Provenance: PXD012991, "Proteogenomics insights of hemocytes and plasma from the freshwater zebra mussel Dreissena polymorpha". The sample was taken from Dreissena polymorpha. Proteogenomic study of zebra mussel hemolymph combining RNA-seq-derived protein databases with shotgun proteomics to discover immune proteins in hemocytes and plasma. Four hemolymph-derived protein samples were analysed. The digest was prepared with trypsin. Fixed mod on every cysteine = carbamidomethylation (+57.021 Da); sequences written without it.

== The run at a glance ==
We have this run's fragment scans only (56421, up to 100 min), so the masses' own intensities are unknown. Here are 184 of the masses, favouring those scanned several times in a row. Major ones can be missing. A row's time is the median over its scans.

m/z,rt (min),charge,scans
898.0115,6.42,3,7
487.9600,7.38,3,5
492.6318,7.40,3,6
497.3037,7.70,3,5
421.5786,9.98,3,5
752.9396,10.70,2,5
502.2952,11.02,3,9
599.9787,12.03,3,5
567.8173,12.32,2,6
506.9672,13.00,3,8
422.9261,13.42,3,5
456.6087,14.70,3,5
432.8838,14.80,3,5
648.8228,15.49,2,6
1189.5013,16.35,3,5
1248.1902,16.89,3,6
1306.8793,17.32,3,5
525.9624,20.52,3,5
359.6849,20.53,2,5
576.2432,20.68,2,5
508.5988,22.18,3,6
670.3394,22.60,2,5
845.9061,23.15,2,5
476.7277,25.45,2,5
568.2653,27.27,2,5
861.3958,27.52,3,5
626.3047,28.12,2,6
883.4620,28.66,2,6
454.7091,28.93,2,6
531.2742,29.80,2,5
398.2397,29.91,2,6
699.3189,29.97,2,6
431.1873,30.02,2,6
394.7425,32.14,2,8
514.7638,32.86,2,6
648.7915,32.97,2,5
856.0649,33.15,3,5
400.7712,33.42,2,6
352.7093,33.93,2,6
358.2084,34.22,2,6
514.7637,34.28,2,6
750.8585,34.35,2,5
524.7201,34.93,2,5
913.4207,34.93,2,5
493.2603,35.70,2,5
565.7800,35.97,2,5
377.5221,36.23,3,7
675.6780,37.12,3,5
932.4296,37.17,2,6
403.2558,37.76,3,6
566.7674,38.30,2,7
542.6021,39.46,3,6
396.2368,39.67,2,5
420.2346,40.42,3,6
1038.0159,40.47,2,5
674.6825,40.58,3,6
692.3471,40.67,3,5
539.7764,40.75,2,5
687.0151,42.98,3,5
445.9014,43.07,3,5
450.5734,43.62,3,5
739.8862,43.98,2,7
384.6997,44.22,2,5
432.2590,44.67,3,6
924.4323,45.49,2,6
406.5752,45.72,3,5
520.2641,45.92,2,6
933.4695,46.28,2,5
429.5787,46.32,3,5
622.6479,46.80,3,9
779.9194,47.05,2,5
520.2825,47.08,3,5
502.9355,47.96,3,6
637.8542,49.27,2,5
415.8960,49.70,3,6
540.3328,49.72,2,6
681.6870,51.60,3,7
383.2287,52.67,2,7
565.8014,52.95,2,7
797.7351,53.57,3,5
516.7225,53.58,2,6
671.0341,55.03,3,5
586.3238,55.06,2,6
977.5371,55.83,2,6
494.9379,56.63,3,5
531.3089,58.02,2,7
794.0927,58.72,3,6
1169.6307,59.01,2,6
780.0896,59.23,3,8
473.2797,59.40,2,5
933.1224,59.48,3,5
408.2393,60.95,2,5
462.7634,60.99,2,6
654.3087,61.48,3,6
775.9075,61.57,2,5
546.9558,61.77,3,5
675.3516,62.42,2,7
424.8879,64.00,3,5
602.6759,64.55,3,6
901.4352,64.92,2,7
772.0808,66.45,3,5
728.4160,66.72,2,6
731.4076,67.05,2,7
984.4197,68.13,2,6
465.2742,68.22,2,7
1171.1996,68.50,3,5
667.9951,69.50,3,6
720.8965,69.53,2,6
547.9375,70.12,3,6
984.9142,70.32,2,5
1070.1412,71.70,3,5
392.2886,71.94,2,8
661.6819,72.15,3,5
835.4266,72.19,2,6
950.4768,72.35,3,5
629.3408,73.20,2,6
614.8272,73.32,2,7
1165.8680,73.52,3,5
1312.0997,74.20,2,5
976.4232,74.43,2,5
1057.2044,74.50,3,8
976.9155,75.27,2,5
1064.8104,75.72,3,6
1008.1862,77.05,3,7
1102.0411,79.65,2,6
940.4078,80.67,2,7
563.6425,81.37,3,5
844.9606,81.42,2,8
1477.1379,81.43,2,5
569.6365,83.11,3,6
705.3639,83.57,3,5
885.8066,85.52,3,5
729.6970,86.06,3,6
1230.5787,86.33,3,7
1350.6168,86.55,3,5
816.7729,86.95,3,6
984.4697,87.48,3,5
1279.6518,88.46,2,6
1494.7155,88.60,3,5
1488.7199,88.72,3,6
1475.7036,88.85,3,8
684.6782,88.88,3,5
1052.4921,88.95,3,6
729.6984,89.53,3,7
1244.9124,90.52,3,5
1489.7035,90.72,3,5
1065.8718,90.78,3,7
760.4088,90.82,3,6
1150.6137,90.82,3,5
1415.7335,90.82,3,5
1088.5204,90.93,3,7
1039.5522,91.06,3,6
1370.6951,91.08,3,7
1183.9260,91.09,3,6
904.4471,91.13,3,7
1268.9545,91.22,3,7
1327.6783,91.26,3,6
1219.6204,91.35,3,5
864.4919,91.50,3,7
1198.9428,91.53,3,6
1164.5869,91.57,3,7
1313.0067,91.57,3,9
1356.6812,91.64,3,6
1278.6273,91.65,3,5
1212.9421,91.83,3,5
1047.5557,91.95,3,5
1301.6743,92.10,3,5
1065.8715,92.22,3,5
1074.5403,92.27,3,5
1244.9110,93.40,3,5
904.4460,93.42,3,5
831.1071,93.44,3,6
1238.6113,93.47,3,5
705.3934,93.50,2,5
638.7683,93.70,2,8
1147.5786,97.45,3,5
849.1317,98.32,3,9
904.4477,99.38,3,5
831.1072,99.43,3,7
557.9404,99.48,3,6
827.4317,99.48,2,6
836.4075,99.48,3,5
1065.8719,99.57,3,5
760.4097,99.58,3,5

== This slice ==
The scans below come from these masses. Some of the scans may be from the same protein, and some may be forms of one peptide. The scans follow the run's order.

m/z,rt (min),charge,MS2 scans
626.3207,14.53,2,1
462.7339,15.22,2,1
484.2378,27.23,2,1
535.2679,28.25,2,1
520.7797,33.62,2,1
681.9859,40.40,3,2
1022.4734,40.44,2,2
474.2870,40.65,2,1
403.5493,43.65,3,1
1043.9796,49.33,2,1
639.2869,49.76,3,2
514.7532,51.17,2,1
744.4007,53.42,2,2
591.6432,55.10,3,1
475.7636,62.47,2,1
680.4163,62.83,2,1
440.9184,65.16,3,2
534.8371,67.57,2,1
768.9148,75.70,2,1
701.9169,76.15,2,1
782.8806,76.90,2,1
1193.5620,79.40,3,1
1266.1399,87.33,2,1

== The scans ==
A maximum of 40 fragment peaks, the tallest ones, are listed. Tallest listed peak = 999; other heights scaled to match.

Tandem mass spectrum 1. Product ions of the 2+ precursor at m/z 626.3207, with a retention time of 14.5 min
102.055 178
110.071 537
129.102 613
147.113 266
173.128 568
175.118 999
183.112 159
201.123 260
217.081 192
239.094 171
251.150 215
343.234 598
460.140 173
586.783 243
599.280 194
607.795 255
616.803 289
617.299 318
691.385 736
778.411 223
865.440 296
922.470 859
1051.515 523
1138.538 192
Peak annotations:
- y1, 147.113
- y3, 343.234
- y6, 691.385
- y7, 778.411
- y8, 865.440
- y9, 922.470
- y10, 1051.515
- y11, 1138.538
- b2, 201.123
- y1-H2O, 129.102
- b2-H2O, 183.112
- a2, 173.128
- internal SE, 217.081
- imm. E, 102.055
- imm. H, 110.071
Top hit: LSEGSSPNHPVK
Confidence in the match: 99%
Source protein: 6-phosphogluconate dehydrogenase NADP-binding domain-containing protein (DPMN_111178, A0A9D4KED9)

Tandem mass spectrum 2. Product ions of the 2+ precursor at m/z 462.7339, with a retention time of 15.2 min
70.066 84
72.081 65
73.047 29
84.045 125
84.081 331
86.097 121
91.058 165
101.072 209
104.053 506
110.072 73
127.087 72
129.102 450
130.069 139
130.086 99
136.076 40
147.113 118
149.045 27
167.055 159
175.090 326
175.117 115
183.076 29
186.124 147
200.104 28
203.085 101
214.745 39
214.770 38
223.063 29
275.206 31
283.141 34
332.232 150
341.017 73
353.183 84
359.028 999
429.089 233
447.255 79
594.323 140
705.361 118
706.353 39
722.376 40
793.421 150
Peak annotations:
- y1, 147.113
- y2, 275.206
- y3, 332.232
- y4, 447.255
- y5, 594.323
- y6, 722.376
- y7, 793.421
- b2, 203.085
- y1-H2O, 129.102
- y1-NH3, 130.086
- y6-NH3, 705.361
- y6-NH3++, 353.183
- a2, 175.090
- imm. Q-NH3, 84.045
- imm. K-NH3, 84.081
- imm. Q, 101.072
- imm. M, 104.053
Top hit: MAQFDGKK
Confidence in the match: 99%
Source protein: Elongation factor-1 gamma (DPMN_094530, A0A9D4L4W7)

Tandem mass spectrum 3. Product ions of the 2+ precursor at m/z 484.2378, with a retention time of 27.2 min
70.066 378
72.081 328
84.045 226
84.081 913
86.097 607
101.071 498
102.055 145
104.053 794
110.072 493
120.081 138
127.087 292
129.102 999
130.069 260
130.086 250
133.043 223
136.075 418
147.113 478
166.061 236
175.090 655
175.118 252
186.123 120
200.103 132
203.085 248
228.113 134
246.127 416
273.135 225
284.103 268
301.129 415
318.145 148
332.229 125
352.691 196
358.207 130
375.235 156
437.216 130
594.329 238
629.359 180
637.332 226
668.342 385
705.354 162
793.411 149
Peak annotations:
- y1, 147.113
- y3, 375.235
- y5, 637.332
- b2, 203.085
- y1-H2O, 129.102
- y1-NH3, 130.086
- y3-NH3, 358.207
- a2, 175.090
- imm. Q-NH3, 84.045
- imm. K-NH3, 84.081
- imm. Q, 101.071
- imm. M, 104.053
- imm. F, 120.081
Top hit: MAQFDGK[Carbamyl]K
Confidence in the match: 45%
Runners-up: [Carbamyl]-MAQFDGKK, 20%
Source protein: Elongation factor-1 gamma (DPMN_094530, A0A9D4L4W7), if the peptide is right

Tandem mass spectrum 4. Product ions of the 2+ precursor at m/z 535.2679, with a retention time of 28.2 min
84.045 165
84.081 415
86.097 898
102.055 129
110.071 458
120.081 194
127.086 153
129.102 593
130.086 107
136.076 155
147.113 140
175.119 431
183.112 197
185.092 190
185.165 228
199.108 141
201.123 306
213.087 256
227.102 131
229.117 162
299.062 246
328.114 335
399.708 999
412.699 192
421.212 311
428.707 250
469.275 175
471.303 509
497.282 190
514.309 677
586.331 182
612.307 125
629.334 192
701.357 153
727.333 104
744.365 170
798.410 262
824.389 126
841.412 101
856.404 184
Peak annotations:
- y1, 175.119
- y4, 514.309
- y5, 629.334
- y6, 744.365
- y7, 841.412
- y7++, 421.212
- b2, 229.117
- b7, 824.389
- b7++, 412.699
- y4-NH3, 497.282
- y5-NH3, 612.307
- y6-NH3, 727.333
- a2, 201.123
- internal DPD, 328.114
- imm. L/I, 86.097
Top hit: LDPDDPK[Carbamyl]AR
Confidence in the match: 90%
Source protein: Elongation factor-1 gamma (DPMN_094530, A0A9D4L4W7)

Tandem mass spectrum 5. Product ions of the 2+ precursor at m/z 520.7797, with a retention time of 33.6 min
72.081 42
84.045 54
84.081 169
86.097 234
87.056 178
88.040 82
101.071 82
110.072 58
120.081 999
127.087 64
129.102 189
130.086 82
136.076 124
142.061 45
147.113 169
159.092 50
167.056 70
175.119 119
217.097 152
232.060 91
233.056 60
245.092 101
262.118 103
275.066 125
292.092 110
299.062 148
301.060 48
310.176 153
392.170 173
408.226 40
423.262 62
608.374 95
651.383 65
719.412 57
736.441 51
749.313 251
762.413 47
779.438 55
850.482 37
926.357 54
Peak annotations:
- y1, 147.113
- y2, 310.176
- y3, 423.262
- y5, 651.383
- y6, 779.438
- b2, 262.118
- y1-H2O, 129.102
- y1-NH3, 130.086
- y6-NH3, 762.413
- b2-NH3, 245.092
- imm. Q-NH3, 84.045
- imm. K-NH3, 84.081
- imm. L/I, 86.097
- imm. N, 87.056
- imm. Q, 101.071
- imm. F, 120.081
- imm. Y, 136.076
Top hit: FNQGK[Carbamyl]IYK
Confidence in the match: 90%
Source protein: Elongation factor-1 gamma (DPMN_094530, A0A9D4L4W7)

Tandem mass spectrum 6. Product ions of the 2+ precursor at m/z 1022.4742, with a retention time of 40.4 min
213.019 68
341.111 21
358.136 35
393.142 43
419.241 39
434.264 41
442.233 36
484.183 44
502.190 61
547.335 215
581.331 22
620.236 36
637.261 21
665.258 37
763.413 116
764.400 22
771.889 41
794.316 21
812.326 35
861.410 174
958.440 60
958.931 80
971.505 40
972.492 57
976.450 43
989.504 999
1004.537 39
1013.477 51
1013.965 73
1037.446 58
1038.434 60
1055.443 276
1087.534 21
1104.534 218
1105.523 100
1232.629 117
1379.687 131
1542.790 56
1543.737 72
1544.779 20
Peak annotations:
- y4, 547.335
- y6, 763.413
- y8, 989.504
- y9, 1104.534
- y10, 1232.629
- y11, 1379.687
- y12++, 771.889
- b5, 502.190
- b6, 665.258
- b7, 812.326
- b9, 1055.443
- y8-H2O, 971.505
- y8-NH3, 972.492
- b5-H2O, 484.183
- b7-H2O, 794.316
- b9-H2O, 1037.446
- b9-NH3, 1038.434
- a6, 637.261
- precursor-H2O++, 1013.477
- precursor-NH3++, 1013.965
- internal QND, 358.136
- internal NDY, 393.142
Top hit: GSQNDYFKDPESEPFRK
Confidence in the match: 90%
Source protein: RRM domain-containing protein (DPMN_075647, A0A9D3YKS8)

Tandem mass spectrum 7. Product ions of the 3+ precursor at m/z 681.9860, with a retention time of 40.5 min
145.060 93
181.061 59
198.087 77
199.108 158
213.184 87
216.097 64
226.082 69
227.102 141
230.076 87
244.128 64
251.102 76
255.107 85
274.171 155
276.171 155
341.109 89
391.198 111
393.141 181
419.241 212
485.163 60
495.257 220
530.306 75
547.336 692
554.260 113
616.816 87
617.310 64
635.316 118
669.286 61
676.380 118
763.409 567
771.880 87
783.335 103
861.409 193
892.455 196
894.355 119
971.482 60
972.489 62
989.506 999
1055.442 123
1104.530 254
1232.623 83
The same neutral mass as scan 6, in a different charge state and at about the same time. Recurring here: scan 6's b9, y4, y6, y8, y9, y10 and y12++.
Peak annotations:
- y4, 547.336
- y4++, 274.171
- y5, 676.380
- y6, 763.409
- y7, 892.455
- y8, 989.506
- y8++, 495.257
- y9, 1104.530
- y10, 1232.623
- y10++, 616.816
- y12++, 771.880
- b2, 145.060
- b9, 1055.442
- y4-NH3, 530.306
- y8-NH3, 972.489
- b3-H2O, 255.107
- b5-NH3, 485.163
- internal SQ-H2O, 198.087
- internal PE-CO, 199.108
- internal SQ, 216.097
- internal PE, 227.102
- internal ND, 230.076
- internal KD, 244.128
- internal FK, 276.171
- internal FKD, 391.198
- internal NDY, 393.141
- internal DYFK, 554.260
Top hit: GSQNDYFKDPESEPFRK
Confidence in the match: 99%
Source protein: RRM domain-containing protein (DPMN_075647, A0A9D3YKS8)

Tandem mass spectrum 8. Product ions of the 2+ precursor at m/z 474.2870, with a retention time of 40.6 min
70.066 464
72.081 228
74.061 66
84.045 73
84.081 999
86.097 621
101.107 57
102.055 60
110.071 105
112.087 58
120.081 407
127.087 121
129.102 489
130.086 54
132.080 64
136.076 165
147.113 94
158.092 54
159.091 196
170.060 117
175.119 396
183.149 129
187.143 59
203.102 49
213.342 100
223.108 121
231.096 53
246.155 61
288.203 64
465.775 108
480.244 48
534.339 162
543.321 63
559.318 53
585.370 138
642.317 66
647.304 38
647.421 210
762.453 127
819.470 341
Peak annotations:
- y1, 175.119
- y4, 534.339
- y5, 647.421
- y6, 762.453
- y7, 819.470
- y1-NH3, 158.092
- a1, 101.107
- precursor-NH3++, 465.775
- imm. V, 72.081
- imm. K-NH3, 84.081
- imm. L/I, 86.097
- imm. R-NH3, 112.087
- imm. F, 120.081
Top hit: KGDIFIVR
Confidence in the match: 99%
Source protein: CDC48 domain-containing protein (DPMN_084466, A0A9D4BJA2)

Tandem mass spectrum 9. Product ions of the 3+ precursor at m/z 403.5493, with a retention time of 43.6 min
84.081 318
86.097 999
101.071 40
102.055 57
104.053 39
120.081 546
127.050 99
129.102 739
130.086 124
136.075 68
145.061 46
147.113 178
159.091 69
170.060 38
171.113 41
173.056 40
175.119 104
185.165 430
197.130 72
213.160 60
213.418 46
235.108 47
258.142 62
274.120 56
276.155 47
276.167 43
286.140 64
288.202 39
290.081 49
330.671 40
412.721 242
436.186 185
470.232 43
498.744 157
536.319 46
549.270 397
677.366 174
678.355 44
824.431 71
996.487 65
Peak annotations:
- y1, 147.113
- y2, 276.155
- y3, 436.186
- y4, 549.270
- y5, 677.366
- y6, 824.431
- y6++, 412.721
- y7++, 470.232
- y8, 996.487
- y8++, 498.744
- b2, 213.160
- y1-H2O, 129.102
- y1-NH3, 130.086
- y2-H2O, 258.142
- y5-NH3++, 330.671
- a2, 185.165
- internal GD-CO, 145.061
- internal IG, 171.113
- internal GD, 173.056
- internal LC, 274.120
- internal IGD, 286.140
- internal CE, 290.081
- imm. K-NH3, 84.081
- imm. L/I, 86.097
- imm. E, 102.055
- imm. F, 120.081
Top hit: VIGDFKLCEK
Confidence in the match: 99%
Source protein: Elongation factor-1 gamma (DPMN_094530, A0A9D4L4W7)

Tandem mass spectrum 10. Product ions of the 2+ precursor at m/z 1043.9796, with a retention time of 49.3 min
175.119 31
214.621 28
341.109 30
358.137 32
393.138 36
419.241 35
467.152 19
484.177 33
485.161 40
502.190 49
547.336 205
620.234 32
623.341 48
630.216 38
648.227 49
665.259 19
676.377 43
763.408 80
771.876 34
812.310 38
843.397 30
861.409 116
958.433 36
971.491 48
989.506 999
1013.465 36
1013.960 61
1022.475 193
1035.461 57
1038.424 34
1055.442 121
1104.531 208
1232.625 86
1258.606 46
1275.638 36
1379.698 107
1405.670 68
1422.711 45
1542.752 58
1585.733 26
Relative to scan 7, the neutral mass is about 43.01 Da heavier. The peaks in common include that scan's y4, y5, y6, y8 and y9. Moved by the same mass: scan 7's y10 to 1275.638.
Peak annotations:
- y4, 547.336
- y5, 676.377
- y6, 763.408
- y8, 989.506
- y9, 1104.531
- y10, 1275.638
- y11, 1422.711
- b5, 502.190
- b6, 665.259
- b7, 812.310
- y8-H2O, 971.491
- y10-NH3, 1258.606
- y11-NH3, 1405.670
- b5-H2O, 484.177
- b5-NH3, 485.161
- b6-NH3, 648.227
- precursor-NH3++, 1035.461
- internal QND, 358.137
- internal NDY, 393.138
Top hit: GSQNDYFK[Carbamyl]DPESEPFRK
Confidence in the match: 90%
Source protein: RRM domain-containing protein (DPMN_075647, A0A9D3YKS8)

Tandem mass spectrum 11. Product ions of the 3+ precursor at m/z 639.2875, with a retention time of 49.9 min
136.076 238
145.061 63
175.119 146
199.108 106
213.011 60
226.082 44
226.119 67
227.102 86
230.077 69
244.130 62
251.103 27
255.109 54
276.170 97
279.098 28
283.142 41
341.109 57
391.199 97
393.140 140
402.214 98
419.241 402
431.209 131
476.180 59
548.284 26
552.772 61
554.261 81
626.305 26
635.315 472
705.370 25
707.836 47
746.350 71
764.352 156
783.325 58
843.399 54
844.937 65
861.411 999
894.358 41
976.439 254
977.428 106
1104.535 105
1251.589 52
Relative to scan 6, the neutral mass is about 128.09 Da lighter. Moved by the same mass: scan 6's y4 to 419.241 (y3 here), y6 to 635.315 (y5 here), y8 to 861.411 (y7 here), y9 to 976.439 (y8 here), y10 to 1104.535 (y9 here).
Peak annotations:
- y1, 175.119
- y3, 419.241
- y4, 548.284
- y5, 635.315
- y6, 764.352
- y7, 861.411
- y7++, 431.209
- y8, 976.439
- y9, 1104.535
- y9++, 552.772
- y10++, 626.305
- y11++, 707.836
- b2, 145.061
- y3-NH3, 402.214
- y6-H2O, 746.350
- y7-H2O, 843.399
- b3-H2O, 255.109
- internal PE-CO, 199.108
- internal PE, 227.102
- internal ND, 230.077
- internal KD, 244.130
- internal DY-CO, 251.103
- internal FK, 276.170
- internal DY, 279.098
- internal FKD, 391.199
- internal NDY, 393.140
- internal DYFK, 554.261
- imm. Y, 136.076
Top hit: GSQNDYFKDPESEPFR
Confidence in the match: 99%
Source protein: RRM domain-containing protein (DPMN_075647, A0A9D3YKS8)

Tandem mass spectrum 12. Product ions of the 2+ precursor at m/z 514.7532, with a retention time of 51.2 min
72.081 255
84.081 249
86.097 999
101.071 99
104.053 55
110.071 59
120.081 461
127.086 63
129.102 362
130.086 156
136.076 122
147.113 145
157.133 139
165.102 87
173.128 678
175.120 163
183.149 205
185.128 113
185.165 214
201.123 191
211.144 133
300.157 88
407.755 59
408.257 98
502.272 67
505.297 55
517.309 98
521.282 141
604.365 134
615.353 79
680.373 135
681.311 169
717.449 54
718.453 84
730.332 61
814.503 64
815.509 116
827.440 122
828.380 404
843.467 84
Peak annotations:
- y1, 175.120
- y4, 521.282
- y5, 681.311
- y6, 828.380
- b2, 201.123
- a2, 173.128
- imm. V, 72.081
- imm. Q, 101.071
- imm. F, 120.081
Top hit: TVFCFQAR
Confidence in the match: 99%
Source protein: GDP-fucose protein O-fucosyltransferase 1 (DPMN_165143, A0A9D4IW36)
Probable co-eluting peptide: IVPLVASTVK (2+), giving y1 147.113, y5 505.297, y6 604.365, y7 717.449, y8 814.503

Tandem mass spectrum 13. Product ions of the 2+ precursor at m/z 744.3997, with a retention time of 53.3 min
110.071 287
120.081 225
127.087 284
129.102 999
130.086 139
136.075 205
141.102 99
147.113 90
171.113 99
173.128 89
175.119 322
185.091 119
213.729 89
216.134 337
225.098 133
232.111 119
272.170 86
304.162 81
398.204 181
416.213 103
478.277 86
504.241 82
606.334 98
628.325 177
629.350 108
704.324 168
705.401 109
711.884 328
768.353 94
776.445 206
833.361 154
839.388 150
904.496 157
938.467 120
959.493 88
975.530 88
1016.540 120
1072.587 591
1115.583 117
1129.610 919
Peak annotations:
- y1, 175.119
- y4, 478.277
- y5, 606.334
- y6, 705.401
- y7, 776.445
- y8, 904.496
- y9, 975.530
- y10, 1072.587
- y11, 1129.610
- y12++, 629.350
- b4, 416.213
- b4-H2O, 398.204
- imm. F, 120.081
Top hit: [Acetyl]-TSKGPAQAVQVFGR
Confidence in the match: 99%
Source protein: Small ribosomal subunit protein uS9 (DPMN_006283, A0A9D4MRP1)

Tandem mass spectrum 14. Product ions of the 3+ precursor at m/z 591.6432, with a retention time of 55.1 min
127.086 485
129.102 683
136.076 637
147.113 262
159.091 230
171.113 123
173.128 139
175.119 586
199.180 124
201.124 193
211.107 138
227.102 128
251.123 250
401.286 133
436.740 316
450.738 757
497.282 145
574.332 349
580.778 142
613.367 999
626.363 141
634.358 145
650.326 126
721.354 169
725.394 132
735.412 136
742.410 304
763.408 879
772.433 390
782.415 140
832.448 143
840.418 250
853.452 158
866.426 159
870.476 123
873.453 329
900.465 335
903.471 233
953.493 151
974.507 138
Peak annotations:
- y1, 175.119
- y5, 613.367
- y6, 742.410
- y7, 873.453
- b2, 211.107
- b7, 763.408
- b8, 900.465
- b8++, 450.738
- b10++, 580.778
- a7, 735.412
- internal EP, 227.102
Top hit: IN[Ammonia-loss]GRPIEHMEPEVLR
Confidence in the match: 70%
Source protein: Small ribosomal subunit protein uS9 (DPMN_006283, A0A9D4MRP1), if the peptide is right

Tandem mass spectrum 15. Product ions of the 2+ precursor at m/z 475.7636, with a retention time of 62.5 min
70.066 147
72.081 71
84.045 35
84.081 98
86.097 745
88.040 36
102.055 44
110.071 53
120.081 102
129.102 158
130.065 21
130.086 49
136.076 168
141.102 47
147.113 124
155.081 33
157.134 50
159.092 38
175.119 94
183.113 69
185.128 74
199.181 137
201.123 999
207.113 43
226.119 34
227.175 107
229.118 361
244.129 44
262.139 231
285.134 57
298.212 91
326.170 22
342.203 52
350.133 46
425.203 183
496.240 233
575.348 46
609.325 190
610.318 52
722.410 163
Peak annotations:
- y1, 147.113
- y2, 262.139
- y3, 425.203
- y4, 496.240
- y5, 609.325
- y6, 722.410
- b2, 229.118
- b3, 342.203
- y1-H2O, 129.102
- y1-NH3, 130.086
- y2-H2O, 244.129
- a1, 88.040
- a2, 201.123
- internal LA-CO, 157.134
- internal LA, 185.128
- internal LL-CO, 199.181
- internal LL, 227.175
- internal LLA, 298.212
- internal AYD, 350.133
- imm. K-NH3, 84.081
- imm. L/I, 86.097
- imm. Y, 136.076
Top hit: DLLLAYDK
Confidence in the match: 99%
Source protein: Small ribosomal subunit protein uS9 (DPMN_006283, A0A9D4MRP1)

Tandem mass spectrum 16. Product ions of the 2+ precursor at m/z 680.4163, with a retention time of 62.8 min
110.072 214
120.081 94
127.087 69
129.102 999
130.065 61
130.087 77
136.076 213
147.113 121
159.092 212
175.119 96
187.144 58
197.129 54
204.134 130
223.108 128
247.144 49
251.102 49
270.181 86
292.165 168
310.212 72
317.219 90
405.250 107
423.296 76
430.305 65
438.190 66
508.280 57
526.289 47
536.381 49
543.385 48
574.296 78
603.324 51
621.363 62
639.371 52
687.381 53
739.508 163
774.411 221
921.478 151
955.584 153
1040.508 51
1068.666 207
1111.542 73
Peak annotations:
- y1, 147.113
- y2, 204.134
- y3, 317.219
- y4, 430.305
- y5, 543.385
- y7, 739.508
- y9, 955.584
- y10, 1068.666
- b2, 292.165
- b3, 405.250
- y1-H2O, 129.102
- y1-NH3, 130.087
- internal PVL, 310.212
- internal PVLL, 423.296
- internal PVLLL, 536.381
- imm. Y, 136.076
Top hit: YKLSEPVLLLGK
Confidence in the match: 99%
Source protein: Small ribosomal subunit protein uS9 (DPMN_006283, A0A9D4MRP1)

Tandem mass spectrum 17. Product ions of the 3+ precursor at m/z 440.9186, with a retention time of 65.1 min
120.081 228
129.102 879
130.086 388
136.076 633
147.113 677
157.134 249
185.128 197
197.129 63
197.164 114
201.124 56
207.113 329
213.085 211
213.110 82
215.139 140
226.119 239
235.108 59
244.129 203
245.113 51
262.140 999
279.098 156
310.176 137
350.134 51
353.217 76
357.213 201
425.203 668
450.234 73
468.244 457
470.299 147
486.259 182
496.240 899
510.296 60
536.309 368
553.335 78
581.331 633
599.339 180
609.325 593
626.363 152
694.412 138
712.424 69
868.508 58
Compared with scan 15, this peptide measures about 370.22 Da heavier. The peaks in common include scan 15's y1, y2, y3, y4 and y5. Moved by the same mass: scan 15's b2 to 599.339 (b5 here), b3 to 712.424 (b6 here).
Peak annotations:
- y1, 147.113
- y2, 262.140
- y3, 425.203
- y4, 496.240
- y5, 609.325
- b4, 486.259
- b5, 599.339
- b6, 712.424
- y1-H2O, 129.102
- y1-NH3, 130.086
- y2-H2O, 244.129
- y2-NH3, 245.113
- b3-H2O, 353.217
- b4-H2O, 468.244
- b5-H2O, 581.331
- b6-H2O, 694.412
- a2, 215.139
- internal LA-CO, 157.134
- internal LA, 185.128
- internal AY-CO, 207.113
- internal AY, 235.108
- internal YD, 279.098
- internal AYD, 350.134
- internal IKD, 357.213
- internal IKDL, 470.299
- imm. Y, 136.076
Top hit: EIKDLLLAYDK
Confidence in the match: 99%
Source protein: Small ribosomal subunit protein uS9 (DPMN_006283, A0A9D4MRP1)

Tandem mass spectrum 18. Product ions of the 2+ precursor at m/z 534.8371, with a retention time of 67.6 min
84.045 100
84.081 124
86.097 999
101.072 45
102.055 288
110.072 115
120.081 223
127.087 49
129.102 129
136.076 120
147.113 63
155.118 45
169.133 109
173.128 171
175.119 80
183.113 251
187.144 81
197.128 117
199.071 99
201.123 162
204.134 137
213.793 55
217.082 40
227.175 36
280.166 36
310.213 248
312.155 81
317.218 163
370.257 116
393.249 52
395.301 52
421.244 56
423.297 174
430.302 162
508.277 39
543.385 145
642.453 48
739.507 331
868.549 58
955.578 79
Relative to scan 16, this peptide measures about 291.16 Da lighter. Shared peaks include scan 16's y1, y2, y3, y4, y5, y7 and y9.
Peak annotations:
- y1, 147.113
- y2, 204.134
- y3, 317.218
- y4, 430.302
- y5, 543.385
- y6, 642.453
- y7, 739.507
- y7++, 370.257
- y8, 868.549
- y9, 955.578
- b2, 201.123
- y1-H2O, 129.102
- b2-H2O, 183.113
- b3-H2O, 312.155
- b5-H2O, 508.277
- a2, 173.128
- internal PV-CO, 169.133
- internal PV, 197.128
- internal SE-H2O, 199.071
- internal SE, 217.082
- internal LL, 227.175
- internal PVL, 310.213
- internal PVLL, 423.297
- imm. E-H2O, 84.045
- imm. K-NH3, 84.081
- imm. L/I, 86.097
- imm. E, 102.055
Top hit: LSEPVLLLGK
Confidence in the match: 99%
Source protein: Small ribosomal subunit protein uS9 (DPMN_006283, A0A9D4MRP1)

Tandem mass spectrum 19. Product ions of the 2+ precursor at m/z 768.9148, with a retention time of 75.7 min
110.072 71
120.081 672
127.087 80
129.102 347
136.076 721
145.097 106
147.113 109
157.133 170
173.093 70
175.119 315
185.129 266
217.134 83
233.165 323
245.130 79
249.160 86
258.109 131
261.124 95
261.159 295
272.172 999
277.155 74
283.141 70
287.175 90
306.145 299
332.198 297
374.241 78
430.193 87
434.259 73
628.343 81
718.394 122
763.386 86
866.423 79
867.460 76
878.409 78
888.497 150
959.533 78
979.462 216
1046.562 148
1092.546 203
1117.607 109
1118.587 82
Peak annotations: nothing assigned
Top hit: not identified

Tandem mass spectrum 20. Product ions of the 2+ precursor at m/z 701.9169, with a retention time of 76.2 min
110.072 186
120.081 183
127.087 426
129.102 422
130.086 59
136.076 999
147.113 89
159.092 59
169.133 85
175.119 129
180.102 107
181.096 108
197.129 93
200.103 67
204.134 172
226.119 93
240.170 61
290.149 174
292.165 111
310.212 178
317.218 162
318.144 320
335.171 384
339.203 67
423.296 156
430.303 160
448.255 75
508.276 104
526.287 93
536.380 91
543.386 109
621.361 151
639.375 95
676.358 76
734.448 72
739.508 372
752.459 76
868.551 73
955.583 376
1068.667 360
Against scan 16, this peptide measures about 43.00 Da heavier. Shared peaks include that scan's y1, y2, y3, y4, y5, y7, y9 and y10. Shifted by that mass: scan 16's b2 to 335.171, b3 to 448.255.
Peak annotations:
- y1, 147.113
- y2, 204.134
- y3, 317.218
- y4, 430.303
- y5, 543.386
- y7, 739.508
- y8, 868.551
- y9, 955.583
- y10, 1068.667
- b2, 335.171
- b3, 448.255
- y1-H2O, 129.102
- y1-NH3, 130.086
- b2-NH3, 318.144
- internal PV-CO, 169.133
- internal PV, 197.129
- internal PVL, 310.212
- internal PVLL, 423.296
- internal PVLLL, 536.380
- imm. Y, 136.076
Top hit: YK[Carbamyl]LSEPVLLLGK
Confidence in the match: 90%
Source protein: Small ribosomal subunit protein uS9 (DPMN_006283, A0A9D4MRP1)

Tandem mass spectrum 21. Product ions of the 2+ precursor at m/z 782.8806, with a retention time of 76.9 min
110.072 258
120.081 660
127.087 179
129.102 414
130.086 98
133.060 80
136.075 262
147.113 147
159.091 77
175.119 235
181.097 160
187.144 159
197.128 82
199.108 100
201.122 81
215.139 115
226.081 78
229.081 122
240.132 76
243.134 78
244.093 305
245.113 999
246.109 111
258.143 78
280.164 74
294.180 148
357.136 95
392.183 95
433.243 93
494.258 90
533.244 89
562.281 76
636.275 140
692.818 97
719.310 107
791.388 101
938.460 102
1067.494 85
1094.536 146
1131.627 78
Peak annotations: nothing assigned
Top hit: not identified

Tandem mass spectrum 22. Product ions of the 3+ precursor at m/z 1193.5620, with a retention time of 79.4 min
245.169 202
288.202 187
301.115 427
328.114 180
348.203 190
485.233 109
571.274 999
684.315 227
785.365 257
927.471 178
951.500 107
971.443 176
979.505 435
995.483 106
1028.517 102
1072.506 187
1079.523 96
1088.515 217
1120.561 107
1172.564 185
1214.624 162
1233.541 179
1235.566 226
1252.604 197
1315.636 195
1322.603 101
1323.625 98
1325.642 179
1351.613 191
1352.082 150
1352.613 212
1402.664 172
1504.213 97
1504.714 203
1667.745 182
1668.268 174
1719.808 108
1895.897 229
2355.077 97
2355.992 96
Peak annotations:
- y5, 571.274
- y8, 927.471
- y9, 1028.517
- y10, 1214.624
- y11, 1315.636
- b3, 301.115
- b5, 485.233
- b9, 979.505
- b15, 1719.808
- a9, 951.500
- internal DPD, 328.114
- internal PLH, 348.203
Top hit: GQDLAFPLHPDWQVDYESYTWTKLDPDDPK via the M+2 peak
Confidence in the match: 90%
Source protein: Elongation factor-1 gamma (DPMN_094530, A0A9D4L4W7)

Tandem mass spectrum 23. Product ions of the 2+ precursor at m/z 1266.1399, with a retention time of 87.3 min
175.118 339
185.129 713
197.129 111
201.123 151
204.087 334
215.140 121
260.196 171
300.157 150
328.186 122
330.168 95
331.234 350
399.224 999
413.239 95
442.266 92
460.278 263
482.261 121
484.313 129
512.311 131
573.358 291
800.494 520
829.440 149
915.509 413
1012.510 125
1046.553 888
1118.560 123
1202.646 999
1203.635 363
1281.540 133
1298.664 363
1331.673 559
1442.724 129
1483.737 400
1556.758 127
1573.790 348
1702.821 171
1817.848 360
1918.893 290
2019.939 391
Peak annotations:
- y2, 260.196
- y3, 331.234
- y4, 460.278
- y5, 573.358
- y7, 800.494
- y8, 915.509
- y9, 1046.553
- y11, 1202.646
- y12, 1331.673
- y14, 1573.790
- y15, 1702.821
- y16, 1817.848
- y17, 1918.893
- y18, 2019.939
- b2, 185.129
- b4, 399.224
- b5, 512.311
- b8, 829.440
- y4-H2O, 442.266
- y13-NH3, 1442.724
- y14-NH3, 1556.758
- a5, 484.313
- internal IT-H2O, 197.129
- internal IT, 215.140
- internal IVD, 328.186
- internal DIT, 330.168
Top hit: AIVDITTDENQEGVMDNLLEALK
Confidence in the match: 90%
Source protein: Uncharacterized protein (DPMN_113373, A0A9D4KHE4)

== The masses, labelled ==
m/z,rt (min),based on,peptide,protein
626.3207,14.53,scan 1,LSEGSSPNHPVK,6-phosphogluconate dehydrogenase NADP-binding domain-containing protein (A0A9D4KED9)
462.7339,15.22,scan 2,MAQFDGKK,Elongation factor-1 gamma (A0A9D4L4W7)
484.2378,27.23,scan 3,MAQFDGK[Carbamyl]K (only a guess),"Elongation factor-1 gamma (A0A9D4L4W7), if the peptide is right"
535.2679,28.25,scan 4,LDPDDPK[Carbamyl]AR,Elongation factor-1 gamma (A0A9D4L4W7)
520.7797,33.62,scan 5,FNQGK[Carbamyl]IYK,Elongation factor-1 gamma (A0A9D4L4W7)
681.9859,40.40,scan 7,GSQNDYFKDPESEPFRK,RRM domain-containing protein (A0A9D3YKS8)
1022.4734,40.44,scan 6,GSQNDYFKDPESEPFRK,RRM domain-containing protein (A0A9D3YKS8)
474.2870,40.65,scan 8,KGDIFIVR,CDC48 domain-containing protein (A0A9D4BJA2)
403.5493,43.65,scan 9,VIGDFKLCEK,Elongation factor-1 gamma (A0A9D4L4W7)
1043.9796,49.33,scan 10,GSQNDYFK[Carbamyl]DPESEPFRK,RRM domain-containing protein (A0A9D3YKS8)
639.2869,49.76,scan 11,GSQNDYFKDPESEPFR,RRM domain-containing protein (A0A9D3YKS8)
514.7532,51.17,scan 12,TVFCFQAR,GDP-fucose protein O-fucosyltransferase 1 (A0A9D4IW36)
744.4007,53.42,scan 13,[Acetyl]-TSKGPAQAVQVFGR,Small ribosomal subunit protein uS9 (A0A9D4MRP1)
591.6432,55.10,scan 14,IN[Ammonia-loss]GRPIEHMEPEVLR (uncertain),"Small ribosomal subunit protein uS9 (A0A9D4MRP1), if the peptide is right"
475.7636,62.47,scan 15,DLLLAYDK,Small ribosomal subunit protein uS9 (A0A9D4MRP1)
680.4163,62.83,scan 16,YKLSEPVLLLGK,Small ribosomal subunit protein uS9 (A0A9D4MRP1)
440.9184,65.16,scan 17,EIKDLLLAYDK,Small ribosomal subunit protein uS9 (A0A9D4MRP1)
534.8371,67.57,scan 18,LSEPVLLLGK,Small ribosomal subunit protein uS9 (A0A9D4MRP1)
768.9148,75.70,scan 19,unassigned,-
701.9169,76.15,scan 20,YK[Carbamyl]LSEPVLLLGK,Small ribosomal subunit protein uS9 (A0A9D4MRP1)
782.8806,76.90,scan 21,unassigned,-
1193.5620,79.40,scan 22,GQDLAFPLHPDWQVDYESYTWTKLDPDDPK via the M+2 peak,Elongation factor-1 gamma (A0A9D4L4W7)
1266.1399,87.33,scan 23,AIVDITTDENQEGVMDNLLEALK,Uncharacterized protein (A0A9D4KHE4)

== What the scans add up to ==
- Scans 2, 4, 5, 9 and 22: 5 peptides of Elongation factor-1 gamma (DPMN_094530, A0A9D4L4W7). These scans cover residues 124-141, 303-334 and 355-362 of its 362 residues. Scan 3 may belong here too.
- Scans 6, 7, 10 and 11: 2 peptides of RRM domain-containing protein (DPMN_075647, A0A9D3YKS8). These scans cover residues 31-47 of its 128 residues.
- Scans 13, 15, 16, 17, 18 and 20: 5 peptides of Small ribosomal subunit protein uS9 (DPMN_006283, A0A9D4MRP1). These scans cover residues 2-15, 49-60 and 107-117 of its 146 residues. Scan 14 may belong here too.